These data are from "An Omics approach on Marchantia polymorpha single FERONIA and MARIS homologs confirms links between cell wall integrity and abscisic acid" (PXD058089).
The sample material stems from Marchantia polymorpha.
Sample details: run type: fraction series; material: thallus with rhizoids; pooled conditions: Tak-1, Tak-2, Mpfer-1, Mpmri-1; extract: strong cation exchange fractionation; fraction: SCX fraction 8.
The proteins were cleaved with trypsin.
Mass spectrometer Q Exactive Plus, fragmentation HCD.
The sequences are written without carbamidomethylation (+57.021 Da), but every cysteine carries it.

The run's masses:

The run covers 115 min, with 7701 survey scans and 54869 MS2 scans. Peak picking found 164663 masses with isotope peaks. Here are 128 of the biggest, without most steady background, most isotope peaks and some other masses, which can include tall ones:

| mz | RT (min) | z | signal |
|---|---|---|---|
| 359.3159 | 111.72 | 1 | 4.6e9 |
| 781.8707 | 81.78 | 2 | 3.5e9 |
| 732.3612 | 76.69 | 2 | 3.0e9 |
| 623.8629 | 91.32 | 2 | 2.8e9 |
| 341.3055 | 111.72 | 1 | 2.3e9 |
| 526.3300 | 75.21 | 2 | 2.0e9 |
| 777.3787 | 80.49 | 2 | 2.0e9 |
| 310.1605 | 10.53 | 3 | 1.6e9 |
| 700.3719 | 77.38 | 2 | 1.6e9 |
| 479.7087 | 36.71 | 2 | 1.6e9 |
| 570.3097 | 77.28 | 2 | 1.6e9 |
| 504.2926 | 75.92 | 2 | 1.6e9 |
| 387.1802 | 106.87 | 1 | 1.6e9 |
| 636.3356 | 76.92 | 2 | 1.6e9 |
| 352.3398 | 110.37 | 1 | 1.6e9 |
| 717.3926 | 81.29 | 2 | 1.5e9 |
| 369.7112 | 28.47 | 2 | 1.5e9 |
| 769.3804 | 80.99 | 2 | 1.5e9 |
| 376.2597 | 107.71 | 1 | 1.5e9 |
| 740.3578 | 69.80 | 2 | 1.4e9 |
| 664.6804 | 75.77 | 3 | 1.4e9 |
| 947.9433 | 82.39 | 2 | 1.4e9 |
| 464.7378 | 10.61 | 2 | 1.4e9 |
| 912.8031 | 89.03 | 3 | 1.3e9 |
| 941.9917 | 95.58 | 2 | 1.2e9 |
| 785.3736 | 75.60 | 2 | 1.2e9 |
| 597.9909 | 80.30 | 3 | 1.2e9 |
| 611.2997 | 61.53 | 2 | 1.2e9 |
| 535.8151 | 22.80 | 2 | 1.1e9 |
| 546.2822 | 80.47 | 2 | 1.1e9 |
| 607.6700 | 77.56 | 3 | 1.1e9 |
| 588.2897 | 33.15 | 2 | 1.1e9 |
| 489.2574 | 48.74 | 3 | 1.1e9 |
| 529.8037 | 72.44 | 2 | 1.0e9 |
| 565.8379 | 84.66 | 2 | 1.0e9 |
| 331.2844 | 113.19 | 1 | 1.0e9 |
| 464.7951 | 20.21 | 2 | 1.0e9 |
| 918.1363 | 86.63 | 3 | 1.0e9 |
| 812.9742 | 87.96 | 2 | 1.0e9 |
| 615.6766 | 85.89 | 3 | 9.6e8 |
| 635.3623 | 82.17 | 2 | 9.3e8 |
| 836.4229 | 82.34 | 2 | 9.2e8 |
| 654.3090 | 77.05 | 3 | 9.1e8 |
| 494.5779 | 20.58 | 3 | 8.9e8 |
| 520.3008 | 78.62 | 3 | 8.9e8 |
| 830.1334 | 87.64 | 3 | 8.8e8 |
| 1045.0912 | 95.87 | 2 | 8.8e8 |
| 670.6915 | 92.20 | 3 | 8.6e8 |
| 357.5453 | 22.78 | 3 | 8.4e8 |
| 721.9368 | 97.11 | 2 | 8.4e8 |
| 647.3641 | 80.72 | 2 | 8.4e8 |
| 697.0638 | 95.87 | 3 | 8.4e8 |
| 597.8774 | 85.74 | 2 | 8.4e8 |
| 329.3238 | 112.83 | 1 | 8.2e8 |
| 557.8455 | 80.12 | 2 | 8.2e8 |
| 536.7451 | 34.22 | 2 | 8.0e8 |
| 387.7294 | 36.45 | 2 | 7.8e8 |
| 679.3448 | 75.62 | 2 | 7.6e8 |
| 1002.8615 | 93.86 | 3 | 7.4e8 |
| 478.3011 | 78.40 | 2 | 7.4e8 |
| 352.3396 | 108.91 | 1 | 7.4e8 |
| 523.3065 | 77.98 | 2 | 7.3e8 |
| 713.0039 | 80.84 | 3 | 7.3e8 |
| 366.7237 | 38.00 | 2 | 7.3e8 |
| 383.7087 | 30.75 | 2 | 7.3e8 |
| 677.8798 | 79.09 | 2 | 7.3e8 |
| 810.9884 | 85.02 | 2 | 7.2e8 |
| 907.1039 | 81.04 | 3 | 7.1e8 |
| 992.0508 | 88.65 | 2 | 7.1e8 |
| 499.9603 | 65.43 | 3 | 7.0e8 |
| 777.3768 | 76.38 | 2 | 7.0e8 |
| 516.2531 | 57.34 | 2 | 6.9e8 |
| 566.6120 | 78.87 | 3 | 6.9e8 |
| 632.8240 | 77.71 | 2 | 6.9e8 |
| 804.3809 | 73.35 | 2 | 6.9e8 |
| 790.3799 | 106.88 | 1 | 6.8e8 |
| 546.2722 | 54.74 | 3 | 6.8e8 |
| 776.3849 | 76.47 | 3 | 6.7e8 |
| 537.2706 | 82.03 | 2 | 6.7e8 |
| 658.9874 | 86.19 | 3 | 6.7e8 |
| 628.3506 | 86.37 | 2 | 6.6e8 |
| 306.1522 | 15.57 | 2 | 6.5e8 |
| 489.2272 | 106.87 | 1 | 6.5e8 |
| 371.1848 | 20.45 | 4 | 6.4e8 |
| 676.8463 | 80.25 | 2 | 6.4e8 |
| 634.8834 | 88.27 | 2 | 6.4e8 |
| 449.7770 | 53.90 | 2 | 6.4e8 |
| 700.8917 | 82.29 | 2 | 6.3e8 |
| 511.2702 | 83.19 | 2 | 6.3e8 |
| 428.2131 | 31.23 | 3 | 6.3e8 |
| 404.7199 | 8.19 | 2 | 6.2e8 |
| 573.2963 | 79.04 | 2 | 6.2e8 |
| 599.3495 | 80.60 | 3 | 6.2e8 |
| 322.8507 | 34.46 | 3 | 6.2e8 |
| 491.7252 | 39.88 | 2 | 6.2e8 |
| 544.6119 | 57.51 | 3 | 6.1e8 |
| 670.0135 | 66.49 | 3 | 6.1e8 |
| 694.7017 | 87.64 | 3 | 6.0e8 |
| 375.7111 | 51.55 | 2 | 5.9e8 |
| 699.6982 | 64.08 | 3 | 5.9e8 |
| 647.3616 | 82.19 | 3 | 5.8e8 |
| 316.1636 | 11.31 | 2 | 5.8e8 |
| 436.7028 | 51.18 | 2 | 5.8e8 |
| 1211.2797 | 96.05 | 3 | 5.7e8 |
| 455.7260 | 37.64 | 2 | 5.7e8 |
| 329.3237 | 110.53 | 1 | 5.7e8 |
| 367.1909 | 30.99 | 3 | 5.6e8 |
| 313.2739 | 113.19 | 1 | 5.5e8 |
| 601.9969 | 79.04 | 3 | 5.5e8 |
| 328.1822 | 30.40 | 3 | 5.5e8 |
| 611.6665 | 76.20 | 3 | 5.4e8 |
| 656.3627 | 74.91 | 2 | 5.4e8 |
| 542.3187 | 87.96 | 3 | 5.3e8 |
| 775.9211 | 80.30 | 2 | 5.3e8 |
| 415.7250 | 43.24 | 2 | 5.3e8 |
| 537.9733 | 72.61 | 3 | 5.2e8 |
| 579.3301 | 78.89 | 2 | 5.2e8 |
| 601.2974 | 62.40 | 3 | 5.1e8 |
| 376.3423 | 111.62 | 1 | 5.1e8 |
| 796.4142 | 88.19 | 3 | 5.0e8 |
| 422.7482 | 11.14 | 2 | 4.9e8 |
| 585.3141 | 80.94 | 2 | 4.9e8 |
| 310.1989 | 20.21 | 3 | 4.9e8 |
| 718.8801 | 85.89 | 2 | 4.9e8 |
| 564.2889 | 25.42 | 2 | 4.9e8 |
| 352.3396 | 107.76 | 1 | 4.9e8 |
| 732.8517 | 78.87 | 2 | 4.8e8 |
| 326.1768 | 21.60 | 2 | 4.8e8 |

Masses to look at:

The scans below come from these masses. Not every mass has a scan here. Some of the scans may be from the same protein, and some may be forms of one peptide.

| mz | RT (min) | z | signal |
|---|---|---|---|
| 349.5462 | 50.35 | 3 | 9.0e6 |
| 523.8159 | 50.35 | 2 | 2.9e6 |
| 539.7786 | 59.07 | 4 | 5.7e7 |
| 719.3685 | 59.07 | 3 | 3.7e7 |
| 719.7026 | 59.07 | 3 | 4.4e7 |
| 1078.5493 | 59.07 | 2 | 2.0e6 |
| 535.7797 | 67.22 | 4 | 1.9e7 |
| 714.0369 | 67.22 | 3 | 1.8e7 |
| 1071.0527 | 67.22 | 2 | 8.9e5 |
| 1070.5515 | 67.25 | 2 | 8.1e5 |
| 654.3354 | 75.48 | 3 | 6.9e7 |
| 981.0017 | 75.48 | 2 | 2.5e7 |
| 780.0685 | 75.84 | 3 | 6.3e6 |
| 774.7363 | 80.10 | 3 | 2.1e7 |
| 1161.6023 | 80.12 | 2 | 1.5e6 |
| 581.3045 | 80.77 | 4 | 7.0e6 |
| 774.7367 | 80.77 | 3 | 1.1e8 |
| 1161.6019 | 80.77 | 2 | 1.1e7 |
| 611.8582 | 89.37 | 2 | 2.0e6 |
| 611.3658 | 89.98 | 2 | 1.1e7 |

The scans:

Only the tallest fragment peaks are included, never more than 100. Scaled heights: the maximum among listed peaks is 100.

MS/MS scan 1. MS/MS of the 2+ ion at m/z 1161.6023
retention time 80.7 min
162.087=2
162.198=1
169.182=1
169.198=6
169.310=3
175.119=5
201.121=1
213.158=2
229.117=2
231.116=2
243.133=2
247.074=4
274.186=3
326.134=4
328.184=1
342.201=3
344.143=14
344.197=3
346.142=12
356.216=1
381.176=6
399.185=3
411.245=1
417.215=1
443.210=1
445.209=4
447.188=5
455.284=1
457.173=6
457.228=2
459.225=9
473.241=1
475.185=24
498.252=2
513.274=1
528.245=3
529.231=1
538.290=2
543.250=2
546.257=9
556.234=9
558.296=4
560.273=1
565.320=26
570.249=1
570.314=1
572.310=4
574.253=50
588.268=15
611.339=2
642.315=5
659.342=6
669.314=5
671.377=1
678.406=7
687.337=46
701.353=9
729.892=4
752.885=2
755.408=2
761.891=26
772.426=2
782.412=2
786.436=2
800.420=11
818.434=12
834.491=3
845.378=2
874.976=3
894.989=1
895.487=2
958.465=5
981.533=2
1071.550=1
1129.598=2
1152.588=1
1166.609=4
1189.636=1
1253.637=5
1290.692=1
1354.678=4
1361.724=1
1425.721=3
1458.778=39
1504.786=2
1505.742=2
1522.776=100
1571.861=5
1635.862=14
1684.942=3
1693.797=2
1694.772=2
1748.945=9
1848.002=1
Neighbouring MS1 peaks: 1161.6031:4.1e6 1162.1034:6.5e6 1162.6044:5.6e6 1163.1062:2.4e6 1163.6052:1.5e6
Sequences that fit:
1. EVDMVIIPATSGQM[Oxidation]GVLPGHVR: very high, 99%
Source protein: ATP synthase F1 complex delta/epsilon subunit N-terminal domain-containing protein (Mp_7g19560, A0AAF6C1H2)
Peak assignments:
ion	m/z
y15	1522.776
b5	574.253
b6	687.337
y15-CH4SO	1458.778
y5	565.320
y15++	761.891
b4	475.185
b3	344.143
y16	1635.862
internal VDM	346.142
y16++	818.434
b7	800.420
a5	546.257
y17	1748.945
internal DMVI	459.225
y6	678.406
a6	659.342
b4-H2O	457.173
y16-CH4SO	1571.861
y1	175.119
a4	447.188
y12	1253.637
b3-H2O	326.134
internal VDMV	445.209
y15-CH4SO++	729.892
y13	1354.678
internal DM	247.074
y11	1166.609
y17-CH4SO	1684.942
y8	834.491
internal MVI	344.197
y14	1425.721
y17++	874.976
y2	274.186
y16-CH4SO++	786.436
a7	772.426
y15-NH3	1505.742
p-CH4SO++	1129.598
internal MV	231.116
b7-H2O	782.412
b2	229.117
y9	981.533
y15-H2O++	752.885
internal VI	213.158
y12-CH4SO	1189.636
p-H2O++	1152.588
y13-CH4SO	1290.692
y3	411.245
y18	1848.002
y14-CH4SO	1361.724
a2	201.121
internal M[Oxidation]GVL	417.215

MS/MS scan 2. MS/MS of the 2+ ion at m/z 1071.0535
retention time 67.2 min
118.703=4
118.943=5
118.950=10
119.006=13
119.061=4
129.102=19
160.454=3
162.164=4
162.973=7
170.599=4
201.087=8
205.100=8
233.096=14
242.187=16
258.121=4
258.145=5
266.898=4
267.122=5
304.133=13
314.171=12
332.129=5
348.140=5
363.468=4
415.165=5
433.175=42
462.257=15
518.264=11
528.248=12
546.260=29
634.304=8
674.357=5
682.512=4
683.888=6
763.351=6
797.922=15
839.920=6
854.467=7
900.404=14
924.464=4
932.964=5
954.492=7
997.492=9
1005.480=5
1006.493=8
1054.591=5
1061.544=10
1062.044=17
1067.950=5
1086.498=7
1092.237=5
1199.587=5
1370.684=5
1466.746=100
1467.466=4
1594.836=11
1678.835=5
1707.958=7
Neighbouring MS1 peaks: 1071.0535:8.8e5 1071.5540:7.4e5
Sequences that fit:
1. TMAELKPGLLSVHEGDSVEK selected as M+1: very high, 99%
Source protein: ATP synthase F1 complex delta/epsilon subunit N-terminal domain-containing protein (Mp_7g19560, A0AAF6C1H2)
Peak assignments:
ion	m/z
y14	1466.746
b4	433.175
b5	546.260
y1-H2O	129.102
p-NH3++	1062.044
internal LK	242.187
y15++	797.922
y4	462.257
b2	233.096
y8	900.404
b3	304.133
internal AEL	314.171
b5-H2O	528.248
a5	518.264
y15	1594.836
p-H2O++	1061.544
b19++	997.492
internal AE	201.087
y6	634.304
a2	205.100
y16	1707.958
y10	1086.498
y16++	854.467
y18++	954.492
y7	763.351
b16++	839.920
b16	1678.835
b4-H2O	415.165
b6	674.357
y2-H2O	258.145
b18++	932.964
internal MAE	332.129
b10	1054.591
y11	1199.587
b18-NH3++	924.464

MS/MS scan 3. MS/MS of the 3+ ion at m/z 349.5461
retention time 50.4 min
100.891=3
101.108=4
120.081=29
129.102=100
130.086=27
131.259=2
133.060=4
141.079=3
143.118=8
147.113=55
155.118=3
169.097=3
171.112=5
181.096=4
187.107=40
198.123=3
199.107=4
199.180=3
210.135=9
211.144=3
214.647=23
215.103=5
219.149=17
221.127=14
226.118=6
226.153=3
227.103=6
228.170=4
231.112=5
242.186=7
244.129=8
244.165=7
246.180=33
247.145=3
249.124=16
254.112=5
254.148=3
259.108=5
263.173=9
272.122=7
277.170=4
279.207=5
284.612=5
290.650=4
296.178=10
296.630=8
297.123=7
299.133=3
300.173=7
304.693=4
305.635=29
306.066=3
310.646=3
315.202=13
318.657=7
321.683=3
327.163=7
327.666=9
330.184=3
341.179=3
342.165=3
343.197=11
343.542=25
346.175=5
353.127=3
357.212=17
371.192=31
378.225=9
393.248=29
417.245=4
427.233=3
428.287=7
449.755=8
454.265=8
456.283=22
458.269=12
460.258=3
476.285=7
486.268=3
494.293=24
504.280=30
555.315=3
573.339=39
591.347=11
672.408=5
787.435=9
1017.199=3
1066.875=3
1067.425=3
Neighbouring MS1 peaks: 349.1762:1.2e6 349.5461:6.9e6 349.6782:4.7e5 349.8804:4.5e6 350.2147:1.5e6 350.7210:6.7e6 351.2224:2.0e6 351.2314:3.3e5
Sequences that fit:
1. LKDVPTFVK: very high, 99%
Source protein: Uncharacterized protein (AXG93_3036s1200, A0A176W8M0)
Peak assignments:
ion	m/z
y1-H2O	129.102
y1	147.113
y5-H2O	573.339
y2	246.180
imm F	120.081
y3	393.248
y1-NH3	130.086
p-H2O+++	343.542
y4	494.293
b4	456.283
b3	357.212
y8-H2O++	458.269
internal KDV	343.197
y5	591.347
y5++	296.178
y7-H2O	787.435
y4-H2O	476.285
b2	242.186
a4	428.287
y6-H2O	672.408
internal PTF	346.175
b5++	277.170
y2-H2O	228.170
imm K	101.108

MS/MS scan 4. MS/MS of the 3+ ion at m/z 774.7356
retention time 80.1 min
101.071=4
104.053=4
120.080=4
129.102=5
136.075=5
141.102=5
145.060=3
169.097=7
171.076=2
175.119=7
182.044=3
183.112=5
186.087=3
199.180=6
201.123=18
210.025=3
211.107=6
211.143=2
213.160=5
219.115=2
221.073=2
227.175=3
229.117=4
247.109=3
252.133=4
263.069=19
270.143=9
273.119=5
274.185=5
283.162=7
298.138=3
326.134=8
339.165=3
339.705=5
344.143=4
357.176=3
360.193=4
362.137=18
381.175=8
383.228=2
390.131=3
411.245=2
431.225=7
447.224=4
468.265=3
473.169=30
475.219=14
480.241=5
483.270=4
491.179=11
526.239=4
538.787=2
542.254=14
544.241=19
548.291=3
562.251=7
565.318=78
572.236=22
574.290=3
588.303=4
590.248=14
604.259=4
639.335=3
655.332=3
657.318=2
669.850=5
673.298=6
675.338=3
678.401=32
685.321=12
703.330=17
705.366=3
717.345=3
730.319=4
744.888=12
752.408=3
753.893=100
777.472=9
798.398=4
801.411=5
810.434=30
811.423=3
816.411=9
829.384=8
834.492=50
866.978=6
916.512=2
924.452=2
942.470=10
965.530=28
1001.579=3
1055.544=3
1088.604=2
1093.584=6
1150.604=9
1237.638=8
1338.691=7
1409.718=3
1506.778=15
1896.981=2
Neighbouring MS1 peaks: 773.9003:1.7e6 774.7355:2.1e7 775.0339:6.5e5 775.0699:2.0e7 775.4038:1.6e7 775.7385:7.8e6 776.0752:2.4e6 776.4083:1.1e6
Same neutral mass as scan 1, at another charge. A modification may sit on another residue here, which would move the fragments between the two sites. Shared peaks include that scan's b2, b3, y1, y2, y3, y5, y6 and y8.
Sequences that fit:
1. EVDM[Oxidation]VIIPATSGQMGVLPGHVR: very high, 99%
Source protein: ATP synthase F1 complex delta/epsilon subunit N-terminal domain-containing protein (Mp_7g19560, A0AAF6C1H2)
Peak assignments:
ion	m/z
y15++	753.893
y5	565.318
y8	834.492
y6	678.401
y16++	810.434
b4-H2O	473.169
y9	965.530
b5-H2O	572.236
internal DM[Oxidation]	263.069
a2	201.123
internal VDM[Oxidation]	362.137
b6	703.330
y15	1506.778
internal PATSGQ	542.254
b5	590.248
internal DM[Oxidation]VI	475.219
b6-H2O	685.321
y15-H2O++	744.888
b4	491.179
y7	777.472
internal PAT	270.143
y11	1150.604
b7	816.411
y12	1237.638
b3-H2O	326.134
internal PA	169.097
y1	175.119
y5++	283.162
a5	562.251
y13	1338.691
y17++	866.978
internal II-CO	199.180
b2-H2O	211.107
y10	1093.584
internal SGQ	273.119
y13++	669.850
y2	274.185
y6++	339.705
internal VI	213.160
internal PA-CO	141.102
imm M	104.053
internal PAT-H2O	252.133
internal M[Oxidation]VI	360.193
b7-H2O	798.398
y9++	483.270
b2	229.117
b3	344.143
imm Q	101.071
a6	675.338
b6-CH4SO	639.335
y4	468.265
y14++	705.366
internal PATS	357.176
internal II	227.175
internal M[Oxidation]V	247.109
internal GQ	186.087
internal SG	145.060
y5-NH3	548.291
y14	1409.718
y3	411.245
internal M[Oxidation]V-CO	219.115
internal IPAT	383.228
internal IP	211.143
y18++	916.512
y10-NH3++	538.787

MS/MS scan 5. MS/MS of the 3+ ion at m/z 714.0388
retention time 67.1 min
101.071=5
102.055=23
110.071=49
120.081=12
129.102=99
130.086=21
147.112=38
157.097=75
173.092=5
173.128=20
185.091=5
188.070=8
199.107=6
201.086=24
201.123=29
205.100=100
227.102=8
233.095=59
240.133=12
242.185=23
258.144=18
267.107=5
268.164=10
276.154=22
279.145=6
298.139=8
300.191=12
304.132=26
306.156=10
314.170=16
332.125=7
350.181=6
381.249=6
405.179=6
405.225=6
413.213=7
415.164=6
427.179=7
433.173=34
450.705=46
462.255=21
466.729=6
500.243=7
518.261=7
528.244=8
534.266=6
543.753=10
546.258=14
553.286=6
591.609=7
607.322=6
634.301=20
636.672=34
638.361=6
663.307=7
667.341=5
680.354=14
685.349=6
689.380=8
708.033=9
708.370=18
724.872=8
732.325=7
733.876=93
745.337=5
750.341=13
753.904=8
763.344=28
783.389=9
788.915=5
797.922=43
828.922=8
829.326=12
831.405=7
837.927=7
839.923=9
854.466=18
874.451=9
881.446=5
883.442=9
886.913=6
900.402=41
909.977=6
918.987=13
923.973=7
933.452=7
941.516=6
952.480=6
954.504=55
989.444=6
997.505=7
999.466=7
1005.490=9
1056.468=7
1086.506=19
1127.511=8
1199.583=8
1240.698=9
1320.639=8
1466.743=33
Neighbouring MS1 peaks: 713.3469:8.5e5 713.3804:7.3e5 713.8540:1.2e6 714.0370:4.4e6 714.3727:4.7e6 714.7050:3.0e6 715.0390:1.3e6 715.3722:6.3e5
Sequences that fit:
1. TMAELKPGLLSVHEGDSVEK: very high, 99%
Source protein: ATP synthase F1 complex delta/epsilon subunit N-terminal domain-containing protein (Mp_7g19560, A0AAF6C1H2)
Peak assignments:
ion	m/z
a2	205.100
y1-H2O	129.102
y14++	733.876
b2	233.095
y18++	954.504
imm H	110.071
y8++	450.705
y15++	797.922
y8	900.402
y1	147.112
y18+++	636.672
b4	433.173
y14	1466.743
internal LS	201.123
y7	763.344
b3	304.132
internal AE	201.086
imm E	102.055
internal LK	242.185
y2	276.154
y4	462.255
y1-NH3	130.086
y6	634.301
internal LS-CO	173.128
y10	1086.506
y16++	854.466
y2-H2O	258.144
p-H2O+++ 13C	708.370
internal AEL	314.170
y19+++	680.354
b5	546.258
y17++	918.987
internal LSV	300.191
y10++	543.753
internal PGL	268.164
p-H2O+++	708.033
b17++	883.442
b16++	839.923
b12	1240.698
y14-H2O++	724.872
y11	1199.583
b13++	689.380
b5-H2O	528.244
b14++	753.904
y9	999.466
a5	518.261
b19++	997.505
y9++	500.243
b16-NH3++	831.405
internal MAE	332.125
b18-H2O++	923.973
y17-H2O++	909.977
a4	405.179
y13++	685.349
internal PGLL	381.249
b9	941.516
b4-H2O	415.164
y7-H2O	745.337
internal AE-CO	173.092
internal HE	267.107
y15-H2O++	788.915

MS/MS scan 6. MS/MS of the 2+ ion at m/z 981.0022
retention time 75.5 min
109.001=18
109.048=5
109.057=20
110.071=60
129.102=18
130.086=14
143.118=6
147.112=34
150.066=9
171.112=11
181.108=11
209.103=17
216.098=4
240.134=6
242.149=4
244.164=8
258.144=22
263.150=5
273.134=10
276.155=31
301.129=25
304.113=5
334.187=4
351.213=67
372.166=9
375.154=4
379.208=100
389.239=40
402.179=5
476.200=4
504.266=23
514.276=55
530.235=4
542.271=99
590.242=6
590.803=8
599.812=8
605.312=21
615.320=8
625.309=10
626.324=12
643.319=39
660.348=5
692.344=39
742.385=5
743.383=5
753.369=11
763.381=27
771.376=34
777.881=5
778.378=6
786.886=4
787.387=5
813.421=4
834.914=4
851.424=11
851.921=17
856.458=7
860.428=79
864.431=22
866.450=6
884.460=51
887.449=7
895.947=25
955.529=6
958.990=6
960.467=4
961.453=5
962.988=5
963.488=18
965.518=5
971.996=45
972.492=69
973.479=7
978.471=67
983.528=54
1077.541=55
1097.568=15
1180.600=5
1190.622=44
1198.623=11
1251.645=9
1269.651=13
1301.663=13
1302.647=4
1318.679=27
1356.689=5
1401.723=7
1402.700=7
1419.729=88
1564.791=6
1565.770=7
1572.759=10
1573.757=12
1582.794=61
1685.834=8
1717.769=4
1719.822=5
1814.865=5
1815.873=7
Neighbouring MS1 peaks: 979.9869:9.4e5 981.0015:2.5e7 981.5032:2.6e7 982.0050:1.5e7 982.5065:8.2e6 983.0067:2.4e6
Sequences that fit:
1. GLAHYTQLVNTASTDLEK: very high, 99%
Source protein: ATP synthase F1 complex delta/epsilon subunit N-terminal domain-containing protein (Mp_7g19560, A0AAF6C1H2)
Peak assignments:
ion	m/z
b4	379.208
b5	542.271
y13	1419.729
y15++	860.428
p-NH3++	972.492
y9	978.471
a4	351.213
y14	1582.794
imm H	110.071
y10	1077.541
a5	514.276
b9	983.528
b8	884.460
p-H2O++	971.996
y11	1190.622
y3	389.239
y6	692.344
b6	643.319
b7	771.376
y1	147.112
y2	276.155
y12	1318.679
y7	763.381
internal HY	301.129
y16++	895.947
y4	504.266
y2-H2O	258.144
y8	864.431
y5	605.312
y1-H2O	129.102
y15-NH3++	851.921
internal AH	209.103
b10	1097.568
y1-NH3	130.086
b12	1269.651
y12-NH3	1301.663
b15 13C	1573.757
b12-H2O++	626.324
y15-H2O++	851.424
internal AH-CO	181.108
b11	1198.623
b7-H2O	753.369
b2	171.112
b15	1572.759
b6-H2O	625.309
internal HY-CO	273.134
internal AHY	372.166
b12-H2O	1251.645
b11++	599.812
a6	615.320
b11-H2O++	590.803
b16	1685.834
y13-NH3	1402.700
y14-NH3	1565.770
y13-H2O	1401.723
b8-H2O	866.450
a2	143.118
b15-NH3++	778.378
a9	955.529
y14-H2O	1564.791
b13	1356.689
a7	743.383
b15++ 13C	787.387
internal HYT	402.179
y9-NH3	961.453
b15-H2O++	777.881
b9-H2O	965.518
internal STD	304.113
b11-H2O	1180.600
b3	242.149
y9-H2O	960.467
b15++	786.886
internal NT	216.098
internal HYTQ	530.235
b16-NH3++	834.914

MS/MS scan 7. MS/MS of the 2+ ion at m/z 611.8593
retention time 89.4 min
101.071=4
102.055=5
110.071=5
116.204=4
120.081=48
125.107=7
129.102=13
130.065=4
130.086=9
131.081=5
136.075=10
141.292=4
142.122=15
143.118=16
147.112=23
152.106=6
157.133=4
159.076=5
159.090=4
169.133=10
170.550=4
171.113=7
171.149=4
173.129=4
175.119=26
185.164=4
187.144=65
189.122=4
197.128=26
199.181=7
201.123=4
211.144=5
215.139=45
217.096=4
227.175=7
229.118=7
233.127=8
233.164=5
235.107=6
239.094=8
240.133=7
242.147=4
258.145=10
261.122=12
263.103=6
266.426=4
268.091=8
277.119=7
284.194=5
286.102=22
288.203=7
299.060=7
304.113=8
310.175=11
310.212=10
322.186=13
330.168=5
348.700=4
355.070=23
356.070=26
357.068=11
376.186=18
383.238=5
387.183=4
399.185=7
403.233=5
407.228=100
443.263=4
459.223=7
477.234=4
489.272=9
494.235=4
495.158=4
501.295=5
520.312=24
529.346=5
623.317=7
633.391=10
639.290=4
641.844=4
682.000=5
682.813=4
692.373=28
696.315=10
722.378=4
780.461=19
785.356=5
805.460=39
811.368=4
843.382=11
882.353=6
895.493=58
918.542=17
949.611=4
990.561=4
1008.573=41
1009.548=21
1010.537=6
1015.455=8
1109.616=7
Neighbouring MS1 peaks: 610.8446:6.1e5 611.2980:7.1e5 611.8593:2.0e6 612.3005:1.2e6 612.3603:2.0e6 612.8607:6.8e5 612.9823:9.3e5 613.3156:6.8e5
Sequences that fit:
1. LTLN[Deamidated]FILPYK: very high, 99%
Source protein: ATP synthase F1 complex delta/epsilon subunit N-terminal domain-containing protein (Mp_7g19560, A0AAF6C1H2)
Peak assignments:
ion	m/z
y3	407.228
a2	187.144
y7	895.493
imm F	120.081
b2	215.139
y8	1008.573
b2-H2O	197.128
y4	520.312
y1	147.112
y6	780.461
internal LN[Deamidated]F	376.186
y1-H2O	129.102
internal PY	261.122
y2	310.175
b3-H2O	310.212
y5	633.391
imm Y	136.075
y1-NH3	130.086
internal LN[Deamidated]FI	489.272
internal PY-CO	233.127
internal IL-CO	199.181
y9	1109.616
internal LN[Deamidated]	229.118
internal IL	227.175
internal N[Deamidated]F-CO	235.107
internal N[Deamidated]F	263.103
internal LP	211.144
internal TLN[Deamidated]F	477.234
internal LN[Deamidated]-CO	201.123

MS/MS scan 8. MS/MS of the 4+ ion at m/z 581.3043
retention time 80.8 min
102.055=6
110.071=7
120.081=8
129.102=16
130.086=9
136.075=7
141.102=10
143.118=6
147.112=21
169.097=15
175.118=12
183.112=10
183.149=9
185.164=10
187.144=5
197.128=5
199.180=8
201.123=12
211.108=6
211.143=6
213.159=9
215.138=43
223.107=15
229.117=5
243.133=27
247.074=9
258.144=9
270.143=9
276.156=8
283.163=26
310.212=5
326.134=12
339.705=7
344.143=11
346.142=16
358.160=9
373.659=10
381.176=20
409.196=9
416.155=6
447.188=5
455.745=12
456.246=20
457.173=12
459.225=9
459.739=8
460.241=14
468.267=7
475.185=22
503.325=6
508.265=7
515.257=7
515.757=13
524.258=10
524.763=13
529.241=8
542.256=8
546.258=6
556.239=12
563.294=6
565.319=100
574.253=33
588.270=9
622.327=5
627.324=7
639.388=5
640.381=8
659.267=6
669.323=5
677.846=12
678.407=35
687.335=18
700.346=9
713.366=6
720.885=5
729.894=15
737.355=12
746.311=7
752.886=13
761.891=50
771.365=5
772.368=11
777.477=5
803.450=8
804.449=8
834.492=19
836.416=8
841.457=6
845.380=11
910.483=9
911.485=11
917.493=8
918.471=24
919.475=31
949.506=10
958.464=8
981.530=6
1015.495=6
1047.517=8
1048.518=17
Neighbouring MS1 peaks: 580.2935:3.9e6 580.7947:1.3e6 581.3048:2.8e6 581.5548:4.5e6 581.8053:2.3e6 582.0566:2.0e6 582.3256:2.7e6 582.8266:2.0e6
Same neutral mass as scan 1, at another charge and at about the same time. Recurring here: scan 1's b5, b6, y1, y5, y6, y8, y9 and y15++.
Sequences that fit:
1. EVDMVIIPATSGQM[Oxidation]GVLPGHVR: very high, 99%
Source protein: ATP synthase F1 complex delta/epsilon subunit N-terminal domain-containing protein (Mp_7g19560, A0AAF6C1H2)
Peak assignments:
ion	m/z
y5	565.319
y15++	761.891
y6	678.407
b5	574.253
y5++	283.163
b4	475.185
y8	834.492
b6	687.335
internal VDM	346.142
y15-CH4SO++	729.894
y15-H2O++	752.886
y13++	677.846
y1	175.118
a2	201.123
b3-H2O	326.134
b5-H2O	556.239
b4-H2O	457.173
b3	344.143
internal DMVI	459.225
internal PAT	270.143
internal PATSGQ	542.256
imm H	110.071
y12++	627.324
y4	468.267
y15+++	508.265
y6++	339.705
a1	102.055
y14++	713.366
a5	546.258
b2-H2O	211.108
y9	981.530
b2	229.117
b6-H2O	669.323
internal VLP	310.212
a4	447.188
y7	777.477

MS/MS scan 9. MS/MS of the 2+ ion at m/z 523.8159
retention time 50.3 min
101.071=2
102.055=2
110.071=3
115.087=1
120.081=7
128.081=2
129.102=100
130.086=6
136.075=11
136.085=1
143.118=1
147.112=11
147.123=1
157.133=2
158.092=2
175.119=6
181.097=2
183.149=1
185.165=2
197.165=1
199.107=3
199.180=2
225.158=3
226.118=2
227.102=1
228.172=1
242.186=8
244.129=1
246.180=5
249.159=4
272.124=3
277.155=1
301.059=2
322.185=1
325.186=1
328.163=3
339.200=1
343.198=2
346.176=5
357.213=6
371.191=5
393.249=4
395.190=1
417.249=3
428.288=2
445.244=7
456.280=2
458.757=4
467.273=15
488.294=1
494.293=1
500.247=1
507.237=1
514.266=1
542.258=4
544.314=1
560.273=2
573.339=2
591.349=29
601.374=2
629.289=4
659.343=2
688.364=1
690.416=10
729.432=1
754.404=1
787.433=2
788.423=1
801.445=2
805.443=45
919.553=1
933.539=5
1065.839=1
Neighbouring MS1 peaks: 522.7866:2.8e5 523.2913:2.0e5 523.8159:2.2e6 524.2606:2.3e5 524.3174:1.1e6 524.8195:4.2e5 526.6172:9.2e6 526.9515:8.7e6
Same neutral mass as scan 3, in a different charge state and at about the same time. Shared peaks include that scan's b2, b3, b4, y1, y2, y3, y4 and y5.
Sequences that fit:
1. LKDVPTFVK: very high, 99%
Source protein: Uncharacterized protein (AXG93_3036s1200, A0A176W8M0)
Peak assignments:
ion	m/z
y1-H2O	129.102
y7	805.443
y5	591.349
y8++	467.273
y1	147.112
y6	690.416
b2	242.186
imm F	120.081
internal VPTF	445.244
b3	357.213
y1-NH3	130.086
y2	246.180
internal PTF	346.176
y8	933.539
y8-NH3++	458.757
y3	393.249
b2-NH3	225.158
internal PTF-H2O	328.163
internal PT	199.107
b7	801.445
internal KDV	343.198
b4	456.280
y7-H2O	787.433
internal PT-H2O	181.097
y5-H2O	573.339
a4	428.288
b3-H2O	339.200
y4	494.293
y7-NH3	788.423
internal KD	244.129
y2-H2O	228.172

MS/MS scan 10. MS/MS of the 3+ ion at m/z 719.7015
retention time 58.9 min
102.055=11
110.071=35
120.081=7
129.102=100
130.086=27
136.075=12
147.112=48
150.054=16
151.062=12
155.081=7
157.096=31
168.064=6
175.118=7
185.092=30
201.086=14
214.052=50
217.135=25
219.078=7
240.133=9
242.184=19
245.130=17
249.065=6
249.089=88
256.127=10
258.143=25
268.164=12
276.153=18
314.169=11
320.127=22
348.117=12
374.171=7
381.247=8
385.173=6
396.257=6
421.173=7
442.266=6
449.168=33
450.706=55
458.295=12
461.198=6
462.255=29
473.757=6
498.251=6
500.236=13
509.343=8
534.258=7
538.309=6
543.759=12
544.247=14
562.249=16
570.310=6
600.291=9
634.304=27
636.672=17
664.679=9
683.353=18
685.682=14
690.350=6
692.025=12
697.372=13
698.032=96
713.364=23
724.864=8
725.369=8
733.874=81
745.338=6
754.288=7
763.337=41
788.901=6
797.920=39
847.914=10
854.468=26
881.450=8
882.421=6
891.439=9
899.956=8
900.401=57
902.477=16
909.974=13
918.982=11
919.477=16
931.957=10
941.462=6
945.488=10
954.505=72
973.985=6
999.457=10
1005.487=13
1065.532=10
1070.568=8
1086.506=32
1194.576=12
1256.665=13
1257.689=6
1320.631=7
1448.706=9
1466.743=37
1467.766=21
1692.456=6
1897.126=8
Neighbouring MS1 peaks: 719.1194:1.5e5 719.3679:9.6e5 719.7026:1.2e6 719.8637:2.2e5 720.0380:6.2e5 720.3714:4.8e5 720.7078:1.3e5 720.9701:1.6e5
Sequences that fit:
1. TM[Oxidation]AELKPGLLSVHEGDSVEK selected as M+1: very high, 99%
Source protein: ATP synthase F1 complex delta/epsilon subunit N-terminal domain-containing protein (Mp_7g19560, A0AAF6C1H2)
Peak assignments:
ion	m/z
y1-H2O	129.102
p-CH4SO+++	698.032
b2	249.089
y14++	733.874
y18++	954.505
y8	900.401
y8++	450.706
y1	147.112
y7	763.337
y15++	797.920
y14	1466.743
imm H	110.071
b4	449.168
y10	1086.506
b2-CH4SO	185.092
y4	462.255
y1-NH3	130.086
y6	634.304
y16++	854.468
y2-H2O	258.143
p-H2O+++	713.364
b3	320.127
internal LK	242.184
y2	276.153
y18+++	636.672
y17++ 13C	919.477
b5	562.249
y19+++	685.682
b5-H2O	544.247
internal AE	201.086
y17-H2O++	909.974
b13++	697.372
b19++	1005.487
y9++	500.236
internal PGL	268.164
y10++	543.759
internal AEL	314.169
y17++	918.982
imm E	102.055
y18-H2O++	945.488
y9	999.457
b3-CH4SO	256.127
b18-H2O++	931.957
b16++	847.914
b17++	891.439
y11++	600.291
internal PGLL	381.247
y14-NH3++	725.369
y14-H2O++	724.864
a4	421.173
a5	534.258
internal M[Oxidation]A	219.078
internal PG	155.081
b17-H2O++	882.421
b4-CH4SO	385.173
b5-CH4SO	498.251
internal AELK	442.266
y7-H2O	745.338
b11-H2O++	570.310
internal LKPG	396.257
b6	690.350

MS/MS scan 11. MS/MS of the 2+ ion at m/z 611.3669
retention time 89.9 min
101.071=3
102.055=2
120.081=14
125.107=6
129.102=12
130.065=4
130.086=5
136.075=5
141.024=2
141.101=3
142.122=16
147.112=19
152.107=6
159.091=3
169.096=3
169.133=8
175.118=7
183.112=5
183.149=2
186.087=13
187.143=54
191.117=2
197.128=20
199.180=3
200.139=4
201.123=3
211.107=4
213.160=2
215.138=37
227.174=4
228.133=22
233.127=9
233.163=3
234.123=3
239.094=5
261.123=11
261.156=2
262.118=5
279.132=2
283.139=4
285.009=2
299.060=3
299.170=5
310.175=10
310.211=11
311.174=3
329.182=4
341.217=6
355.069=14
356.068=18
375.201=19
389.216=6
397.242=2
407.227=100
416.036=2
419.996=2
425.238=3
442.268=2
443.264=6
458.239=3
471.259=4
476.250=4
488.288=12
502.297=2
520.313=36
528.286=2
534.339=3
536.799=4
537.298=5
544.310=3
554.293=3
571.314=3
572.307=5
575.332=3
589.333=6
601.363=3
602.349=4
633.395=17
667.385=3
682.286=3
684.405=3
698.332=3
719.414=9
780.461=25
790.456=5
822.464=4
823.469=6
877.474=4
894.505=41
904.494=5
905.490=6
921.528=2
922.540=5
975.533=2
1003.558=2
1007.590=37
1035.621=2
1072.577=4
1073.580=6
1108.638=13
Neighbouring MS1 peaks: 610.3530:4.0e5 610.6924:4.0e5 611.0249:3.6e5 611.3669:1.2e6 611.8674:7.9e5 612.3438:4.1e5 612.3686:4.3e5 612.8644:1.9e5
Against scan 7, this peptide measures about 0.98 Da lighter. The peaks in common include scan 7's b2, y1, y2, y3, y4, y5 and y6. Shifted by that mass: scan 7's y7 to 894.505, y8 to 1007.590, y9 to 1108.638.
Sequences that fit:
1. LTLNFILPYK: very high, 99%
Source protein: ATP synthase F1 complex delta/epsilon subunit N-terminal domain-containing protein (Mp_7g19560, A0AAF6C1H2)
Peak assignments:
ion	m/z
y3	407.227
a2	187.143
y7	894.505
y8	1007.590
b2	215.138
y4	520.313
y6	780.461
internal LN	228.133
b2-H2O	197.128
internal LNF	375.201
y1	147.112
y5	633.395
imm F	120.081
y9	1108.638
y1-H2O	129.102
internal LNFI	488.288
b3-H2O	310.211
internal PY	261.123
y2	310.175
internal PY-CO	233.127
b5	589.333
y3-H2O	389.216
internal NF	262.118
y1-NH3	130.086
imm Y	136.075
b5-NH3	572.307
internal TLN	329.182
y7-NH3	877.474
internal LN-CO	200.139
internal TLNF	476.250
internal IL	227.174
internal NF-CO	234.123
b6-H2O	684.405
internal IL-CO	199.180
b4-NH3	425.238
b4	442.268

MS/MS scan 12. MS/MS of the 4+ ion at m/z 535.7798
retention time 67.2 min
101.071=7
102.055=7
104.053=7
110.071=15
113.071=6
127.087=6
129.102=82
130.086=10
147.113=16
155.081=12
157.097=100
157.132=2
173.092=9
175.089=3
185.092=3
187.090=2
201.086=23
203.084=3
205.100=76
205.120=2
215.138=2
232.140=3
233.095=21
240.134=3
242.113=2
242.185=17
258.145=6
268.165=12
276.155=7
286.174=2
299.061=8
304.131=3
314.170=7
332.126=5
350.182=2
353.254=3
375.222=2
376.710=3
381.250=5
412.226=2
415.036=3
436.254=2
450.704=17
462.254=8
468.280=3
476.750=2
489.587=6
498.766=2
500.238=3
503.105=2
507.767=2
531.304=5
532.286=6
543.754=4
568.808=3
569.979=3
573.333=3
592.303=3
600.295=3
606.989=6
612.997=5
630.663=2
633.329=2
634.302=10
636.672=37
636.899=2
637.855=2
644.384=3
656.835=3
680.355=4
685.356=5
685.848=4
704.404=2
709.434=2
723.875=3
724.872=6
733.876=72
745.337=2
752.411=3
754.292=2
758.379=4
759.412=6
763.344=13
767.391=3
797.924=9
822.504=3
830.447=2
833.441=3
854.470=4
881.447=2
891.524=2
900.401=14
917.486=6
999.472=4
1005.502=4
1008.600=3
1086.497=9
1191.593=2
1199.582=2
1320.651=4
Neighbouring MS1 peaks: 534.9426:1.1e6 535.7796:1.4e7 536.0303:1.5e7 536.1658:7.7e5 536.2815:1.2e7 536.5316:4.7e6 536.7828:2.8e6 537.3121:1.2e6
The same neutral mass as scan 5, in a different charge state and at about the same time. Recurring here: that scan's y10++, y11, y13++, y14++, y15++, y16++, y18+++ and y19+++.
Sequences that fit:
1. TMAELKPGLLSVHEGDSVEK: very high, 99%
Source protein: ATP synthase F1 complex delta/epsilon subunit N-terminal domain-containing protein (Mp_7g19560, A0AAF6C1H2)
Peak assignments:
ion	m/z
y1-H2O	129.102
a2	205.100
y14++	733.876
y18+++	636.672
internal AE	201.086
b2	233.095
y8++	450.704
internal LK	242.185
y1	147.113
imm H	110.071
y8	900.401
y7	763.344
internal PGL	268.165
y1-NH3	130.086
y6	634.302
y15++	797.924
y10	1086.497
internal AE-CO	173.092
y4	462.254
imm E	102.055
y2	276.155
internal AEL	314.170
imm M	104.053
y2-H2O	258.145
y14+++	489.587
y14-H2O++	724.872
y15+++	532.286
y13++	685.356
internal MAE	332.126
internal PGLL	381.250
y17+++	612.997
y10++	543.754
y19+++	680.355
y9	999.472
y16++	854.470
b3	304.131
internal MA	203.084
y11++	600.295
y9++	500.238
internal ELKP	468.280
internal MA-CO	175.089
y12++	656.835
y16+++	569.979
y7-H2O	745.337
y11	1199.582
y3	375.222
Likely co-fragmented peptide: GPSADIWIGR (2+, m/z 536.28): b2 155.081, y2 232.140, b3 242.113, y4 531.304, y5 644.384, y6 759.412, y7 830.447, y8 917.486

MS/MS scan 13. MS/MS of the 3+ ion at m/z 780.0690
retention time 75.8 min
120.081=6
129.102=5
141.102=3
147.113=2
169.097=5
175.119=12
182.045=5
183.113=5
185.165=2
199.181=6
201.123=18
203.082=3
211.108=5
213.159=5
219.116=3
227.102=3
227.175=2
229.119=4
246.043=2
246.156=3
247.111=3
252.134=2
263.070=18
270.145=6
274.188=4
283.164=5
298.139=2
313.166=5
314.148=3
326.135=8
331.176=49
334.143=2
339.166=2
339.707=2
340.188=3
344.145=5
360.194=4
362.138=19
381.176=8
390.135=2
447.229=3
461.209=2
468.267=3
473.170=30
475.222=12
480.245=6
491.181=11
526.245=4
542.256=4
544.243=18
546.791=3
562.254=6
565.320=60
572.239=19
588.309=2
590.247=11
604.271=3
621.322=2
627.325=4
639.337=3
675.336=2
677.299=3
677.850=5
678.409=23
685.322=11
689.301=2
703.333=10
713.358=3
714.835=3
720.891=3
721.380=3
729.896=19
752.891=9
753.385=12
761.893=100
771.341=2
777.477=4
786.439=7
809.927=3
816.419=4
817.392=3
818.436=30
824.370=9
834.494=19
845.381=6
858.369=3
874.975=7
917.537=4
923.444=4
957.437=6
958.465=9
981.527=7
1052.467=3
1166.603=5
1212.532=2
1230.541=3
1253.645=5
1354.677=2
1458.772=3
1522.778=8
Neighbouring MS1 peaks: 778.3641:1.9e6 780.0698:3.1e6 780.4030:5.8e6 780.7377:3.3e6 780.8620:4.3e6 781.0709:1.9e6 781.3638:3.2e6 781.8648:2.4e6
Relative to scan 1, this peptide measures about 16.00 Da heavier. The peaks in common include scan 1's y9, y11, y12, y13, y15, y15++, y16++ and y17++. Moved by the same mass: that scan's b4 to 491.181, b5 to 590.247, b6 to 703.333, b7 to 816.419.
Sequences that fit:
1. EVDM[Oxidation]VIIPATSGQM[Oxidation]GVLPGHVR: very high, 99%
Source protein: ATP synthase F1 complex delta/epsilon subunit N-terminal domain-containing protein (Mp_7g19560, A0AAF6C1H2)
Peak assignments:
ion	m/z
y15++	761.893
y5	565.320
b4-H2O	473.170
y16++	818.436
y6	678.409
b5-H2O	572.239
y15-CH4SO++	729.896
y8	834.494
internal VDM[Oxidation]	362.138
internal DM[Oxidation]	263.070
a2	201.123
y15-NH3++	753.385
internal DM[Oxidation]VI	475.222
y1	175.119
b5	590.247
b6-H2O	685.322
b4	491.181
b6	703.333
y15-H2O++	752.891
y15	1522.778
b3-H2O	326.135
y17++	874.975
y9	981.527
y16-CH4SO++	786.439
internal PAT	270.145
a5	562.254
internal II-CO	199.181
y12	1253.645
y5++	283.164
b3	344.145
y11	1166.603
internal PA	169.097
internal VI	213.159
y13++	677.850
b2-H2O	211.108
internal PATSGQ	542.256
y2	274.188
b7	816.419
y12++	627.325
y9-CH4SO	917.537
y7	777.477
b2	229.119
internal M[Oxidation]VI	360.194
y16-NH3++	809.927
y15-CH4SO	1458.772
internal M[Oxidation]V-CO	219.116
internal PA-CO	141.102
internal M[Oxidation]V	247.111
b6-CH4SO	639.337
y10-NH3++	546.791
y14++	713.358
y4	468.267
internal PAT-H2O	252.134
internal II	227.175
y13	1354.677
internal VI-CO	185.165
internal VDM[Oxidation]V	461.209
a6	675.336
y6++	339.707

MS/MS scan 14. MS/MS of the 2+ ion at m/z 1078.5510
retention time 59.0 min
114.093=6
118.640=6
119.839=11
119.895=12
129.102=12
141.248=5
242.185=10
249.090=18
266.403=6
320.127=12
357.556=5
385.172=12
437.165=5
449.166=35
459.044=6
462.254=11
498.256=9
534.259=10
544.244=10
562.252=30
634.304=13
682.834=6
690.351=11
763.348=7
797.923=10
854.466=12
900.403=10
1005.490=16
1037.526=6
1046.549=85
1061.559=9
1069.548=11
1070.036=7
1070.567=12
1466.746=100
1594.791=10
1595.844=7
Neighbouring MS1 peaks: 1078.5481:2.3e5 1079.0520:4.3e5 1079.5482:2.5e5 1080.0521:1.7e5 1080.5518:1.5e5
Against scan 5, the neutral mass is about 15.99 Da heavier. Recurring here: scan 5's y4, y6, y7, y8, y14, y15++ and y16++. Shifted by that mass, divided by the ion's charge: that scan's b2 to 249.090, b3 to 320.127, b4 to 449.166, b5 to 562.252, b19++ to 1005.490.
Sequences that fit:
1. TM[Oxidation]AELKPGLLSVHEGDSVEK: very high, 99%
Source protein: ATP synthase F1 complex delta/epsilon subunit N-terminal domain-containing protein (Mp_7g19560, A0AAF6C1H2)
Peak assignments:
ion	m/z
y14	1466.746
p-CH4SO++	1046.549
b4	449.166
b5	562.252
b2	249.090
b19++	1005.490
y6	634.304
b3	320.127
y1-H2O	129.102
b4-CH4SO	385.172
y16++	854.466
y4	462.254
p-H2O++	1069.548
b6	690.351
b5-H2O	544.244
y15++	797.923
internal LK	242.185
y8	900.403
a5	534.259
b5-CH4SO	498.256
p-NH3++	1070.036
y7	763.348

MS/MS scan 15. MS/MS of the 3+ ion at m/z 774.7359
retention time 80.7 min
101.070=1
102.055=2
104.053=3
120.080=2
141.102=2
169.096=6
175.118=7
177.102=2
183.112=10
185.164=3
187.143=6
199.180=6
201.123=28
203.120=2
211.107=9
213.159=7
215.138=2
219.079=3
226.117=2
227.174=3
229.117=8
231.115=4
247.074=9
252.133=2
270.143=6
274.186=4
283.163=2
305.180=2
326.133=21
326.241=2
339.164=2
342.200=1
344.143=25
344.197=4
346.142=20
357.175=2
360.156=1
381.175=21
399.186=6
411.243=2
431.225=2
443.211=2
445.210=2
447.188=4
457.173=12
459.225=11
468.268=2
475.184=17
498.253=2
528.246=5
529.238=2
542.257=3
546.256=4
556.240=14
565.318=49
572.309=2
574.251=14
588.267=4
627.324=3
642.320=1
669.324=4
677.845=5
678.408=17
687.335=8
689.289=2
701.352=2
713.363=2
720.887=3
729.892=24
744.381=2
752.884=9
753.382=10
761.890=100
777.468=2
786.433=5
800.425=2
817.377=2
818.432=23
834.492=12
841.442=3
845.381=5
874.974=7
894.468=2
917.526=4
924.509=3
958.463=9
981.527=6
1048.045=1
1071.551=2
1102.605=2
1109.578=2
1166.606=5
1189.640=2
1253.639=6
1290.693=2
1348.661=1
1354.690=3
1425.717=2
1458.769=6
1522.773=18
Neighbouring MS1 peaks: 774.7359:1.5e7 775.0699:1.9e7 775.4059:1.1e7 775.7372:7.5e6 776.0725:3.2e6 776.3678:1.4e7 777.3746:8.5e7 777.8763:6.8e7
Same precursor as scan 4. A modification may sit on another residue here, which would move the fragments between the two sites. The peaks in common include scan 4's y2, y3, y4, y5, y5++, y6, y7 and y8.
Sequences that fit:
1. EVDMVIIPATSGQM[Oxidation]GVLPGHVR: very high, 99%
Source protein: ATP synthase F1 complex delta/epsilon subunit N-terminal domain-containing protein (Mp_7g19560, A0AAF6C1H2)
Peak assignments:
ion	m/z
y15++	761.890
y5	565.318
a2	201.123
b3	344.143
y15-CH4SO++	729.892
y16++	818.432
b3-H2O	326.133
internal VDM	346.142
y15	1522.773
y6	678.408
b4	475.184
b5-H2O	556.240
b5	574.251
y8	834.492
b4-H2O	457.173
internal DMVI	459.225
y15-NH3++	753.382
y15-H2O++	752.884
b2-H2O	211.107
internal DM	247.074
b2	229.117
b6	687.335
y1	175.118
internal VI	213.159
y17++	874.974
internal PA	169.096
internal PAT	270.143
y9	981.527
y12	1253.639
internal II-CO	199.180
y15-CH4SO	1458.769
y16-CH4SO++	786.433
y13++	677.845
y11	1166.606
y2	274.186
internal MVI	344.197
a4	447.188
a5	546.256
internal MV	231.115
b6-H2O	669.324
y9-CH4SO	917.526
internal II	227.174
internal PATSGQ	542.257
y13	1354.690
y18++	924.509
y12++	627.324
imm M	104.053
internal DM-CO	219.079
internal VI-CO	185.164
y12-CH4SO	1189.640
internal PA-CO	141.102
y11-CH4SO	1102.605
y4	468.268
y7	777.468
a1	102.055
internal VDMV	445.210
y5++	283.163
internal PATS	357.175
y14++	713.363
internal MV-CO	203.120
y14	1425.717
y10	1109.578
internal PAT-H2O	252.133
internal VII	326.241
y13-CH4SO	1290.693
y3	411.243
b7	800.425
imm Q	101.070

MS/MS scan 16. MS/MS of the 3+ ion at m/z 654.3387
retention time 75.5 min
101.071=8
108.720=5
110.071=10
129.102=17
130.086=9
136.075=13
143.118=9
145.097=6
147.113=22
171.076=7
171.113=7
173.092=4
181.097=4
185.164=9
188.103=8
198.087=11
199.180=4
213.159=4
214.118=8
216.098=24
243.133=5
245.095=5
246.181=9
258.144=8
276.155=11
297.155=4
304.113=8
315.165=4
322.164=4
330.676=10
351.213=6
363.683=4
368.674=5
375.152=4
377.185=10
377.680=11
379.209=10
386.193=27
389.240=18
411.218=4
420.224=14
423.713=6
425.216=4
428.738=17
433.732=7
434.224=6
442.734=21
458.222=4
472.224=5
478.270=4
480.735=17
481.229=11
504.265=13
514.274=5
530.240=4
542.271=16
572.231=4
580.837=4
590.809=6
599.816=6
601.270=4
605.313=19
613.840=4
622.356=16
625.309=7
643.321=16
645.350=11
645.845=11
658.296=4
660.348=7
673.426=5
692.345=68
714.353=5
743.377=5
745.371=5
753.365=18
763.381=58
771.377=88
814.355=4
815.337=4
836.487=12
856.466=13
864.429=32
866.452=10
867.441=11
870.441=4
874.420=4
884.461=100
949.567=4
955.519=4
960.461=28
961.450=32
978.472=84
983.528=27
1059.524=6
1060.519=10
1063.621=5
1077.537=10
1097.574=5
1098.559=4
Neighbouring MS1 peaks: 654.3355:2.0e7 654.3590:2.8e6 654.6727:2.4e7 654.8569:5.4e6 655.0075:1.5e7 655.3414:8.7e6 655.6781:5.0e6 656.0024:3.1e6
Same neutral mass as scan 6, at another charge and at about the same time. Shared peaks include that scan's y3, y4, y5, y6, y7, y8, y9 and y10.
Sequences that fit:
1. GLAHYTQLVNTASTDLEK: very high, 99%
Source protein: ATP synthase F1 complex delta/epsilon subunit N-terminal domain-containing protein (Mp_7g19560, A0AAF6C1H2)
Peak assignments:
ion	m/z
b8	884.461
b7	771.377
y9	978.472
y6	692.345
y7	763.381
y9-NH3	961.450
y8	864.429
y9-H2O	960.461
b7++	386.193
b9	983.528
internal NT	216.098
y1	147.113
b8++	442.734
y5	605.313
y3	389.240
b7-H2O	753.365
y1-H2O	129.102
y9-H2O++	480.735
b6	643.321
b5	542.271
a8	856.466
y4	504.265
imm Y	136.075
b8-NH3	867.441
y9-NH3++	481.229
b7-NH3++	377.680
y2	276.155
internal NT-H2O	198.087
b7-H2O++	377.185
imm H	110.071
b4	379.209
y10	1077.537
b8-H2O	866.452
y10-NH3	1060.519
a2	143.118
internal LV-CO	185.164
y1-NH3	130.086
internal NT-CO	188.103
imm Q	101.071
internal VN	214.118
y2-H2O	258.144
internal STD	304.113
b6-H2O	625.309
b2	171.113
b8-H2O++	433.732
y10-H2O	1059.524
b11-H2O++	590.809
b11++	599.816
a4	351.213
b8-NH3++	434.224
y8-H2O++	423.713
internal TA-CO	145.097
b10	1097.574
y7-H2O	745.371
a5	514.274
a7	743.377
internal LE	243.133
internal VNT-H2O	297.155
internal TA	173.092
internal LV	213.159
internal ASTD	375.152
b6++	322.164
internal VNT	315.165
Likely co-fragmented peptide: M[Oxidation]PNIYNSLIVK (2+, m/z 654.35): b2 245.095, y2 246.181, b4 472.224, y6 673.426, y7 836.487, y8 949.567

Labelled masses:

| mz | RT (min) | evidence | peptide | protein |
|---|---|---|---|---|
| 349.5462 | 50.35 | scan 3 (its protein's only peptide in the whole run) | LKDVPTFVK | Uncharacterized protein (A0A176W8M0) (rests on one peptide) |
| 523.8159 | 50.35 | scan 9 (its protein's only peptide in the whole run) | LKDVPTFVK | Uncharacterized protein (A0A176W8M0) (rests on one peptide) |
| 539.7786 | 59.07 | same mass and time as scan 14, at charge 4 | TM[Oxidation]AELKPGLLSVHEGDSVEK | ATP synthase F1 complex delta/epsilon subunit N-terminal domain-containing protein (A0AAF6C1H2) |
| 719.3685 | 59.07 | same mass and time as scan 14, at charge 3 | TM[Oxidation]AELKPGLLSVHEGDSVEK | ATP synthase F1 complex delta/epsilon subunit N-terminal domain-containing protein (A0AAF6C1H2) |
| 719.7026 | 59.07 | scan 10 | TM[Oxidation]AELKPGLLSVHEGDSVEK selected as M+1 | ATP synthase F1 complex delta/epsilon subunit N-terminal domain-containing protein (A0AAF6C1H2) |
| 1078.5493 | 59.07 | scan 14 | TM[Oxidation]AELKPGLLSVHEGDSVEK | ATP synthase F1 complex delta/epsilon subunit N-terminal domain-containing protein (A0AAF6C1H2) |
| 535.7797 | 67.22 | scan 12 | TMAELKPGLLSVHEGDSVEK | ATP synthase F1 complex delta/epsilon subunit N-terminal domain-containing protein (A0AAF6C1H2) |
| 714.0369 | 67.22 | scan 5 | TMAELKPGLLSVHEGDSVEK | ATP synthase F1 complex delta/epsilon subunit N-terminal domain-containing protein (A0AAF6C1H2) |
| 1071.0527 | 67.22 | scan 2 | TMAELKPGLLSVHEGDSVEK selected as M+1 | ATP synthase F1 complex delta/epsilon subunit N-terminal domain-containing protein (A0AAF6C1H2) |
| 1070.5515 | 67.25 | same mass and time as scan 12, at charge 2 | TMAELKPGLLSVHEGDSVEK | ATP synthase F1 complex delta/epsilon subunit N-terminal domain-containing protein (A0AAF6C1H2) |
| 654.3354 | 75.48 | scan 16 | GLAHYTQLVNTASTDLEK | ATP synthase F1 complex delta/epsilon subunit N-terminal domain-containing protein (A0AAF6C1H2) |
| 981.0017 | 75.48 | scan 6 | GLAHYTQLVNTASTDLEK | ATP synthase F1 complex delta/epsilon subunit N-terminal domain-containing protein (A0AAF6C1H2) |
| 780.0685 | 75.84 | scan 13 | EVDM[Oxidation]VIIPATSGQM[Oxidation]GVLPGHVR | ATP synthase F1 complex delta/epsilon subunit N-terminal domain-containing protein (A0AAF6C1H2) |
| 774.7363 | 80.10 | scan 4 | EVDM[Oxidation]VIIPATSGQMGVLPGHVR | ATP synthase F1 complex delta/epsilon subunit N-terminal domain-containing protein (A0AAF6C1H2) |
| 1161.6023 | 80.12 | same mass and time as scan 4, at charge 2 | EVDM[Oxidation]VIIPATSGQMGVLPGHVR | ATP synthase F1 complex delta/epsilon subunit N-terminal domain-containing protein (A0AAF6C1H2) |
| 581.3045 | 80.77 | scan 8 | EVDMVIIPATSGQM[Oxidation]GVLPGHVR | ATP synthase F1 complex delta/epsilon subunit N-terminal domain-containing protein (A0AAF6C1H2) |
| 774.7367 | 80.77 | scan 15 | EVDMVIIPATSGQM[Oxidation]GVLPGHVR | ATP synthase F1 complex delta/epsilon subunit N-terminal domain-containing protein (A0AAF6C1H2) |
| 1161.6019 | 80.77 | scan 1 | EVDMVIIPATSGQM[Oxidation]GVLPGHVR | ATP synthase F1 complex delta/epsilon subunit N-terminal domain-containing protein (A0AAF6C1H2) |
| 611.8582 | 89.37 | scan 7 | LTLN[Deamidated]FILPYK | ATP synthase F1 complex delta/epsilon subunit N-terminal domain-containing protein (A0AAF6C1H2) |
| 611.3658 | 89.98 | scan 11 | LTLNFILPYK | ATP synthase F1 complex delta/epsilon subunit N-terminal domain-containing protein (A0AAF6C1H2) |

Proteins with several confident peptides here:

- Scans 1, 2, 4, 5, 6, 7, 8, 10, 11, 12, 13, 14, 15 and 16: 4 peptides of ATP synthase F1 complex delta/epsilon subunit N-terminal domain-containing protein (Mp_7g19560, A0AAF6C1H2). These scans cover residues 78-87, 94-135 and 172-189 of its 208 residues.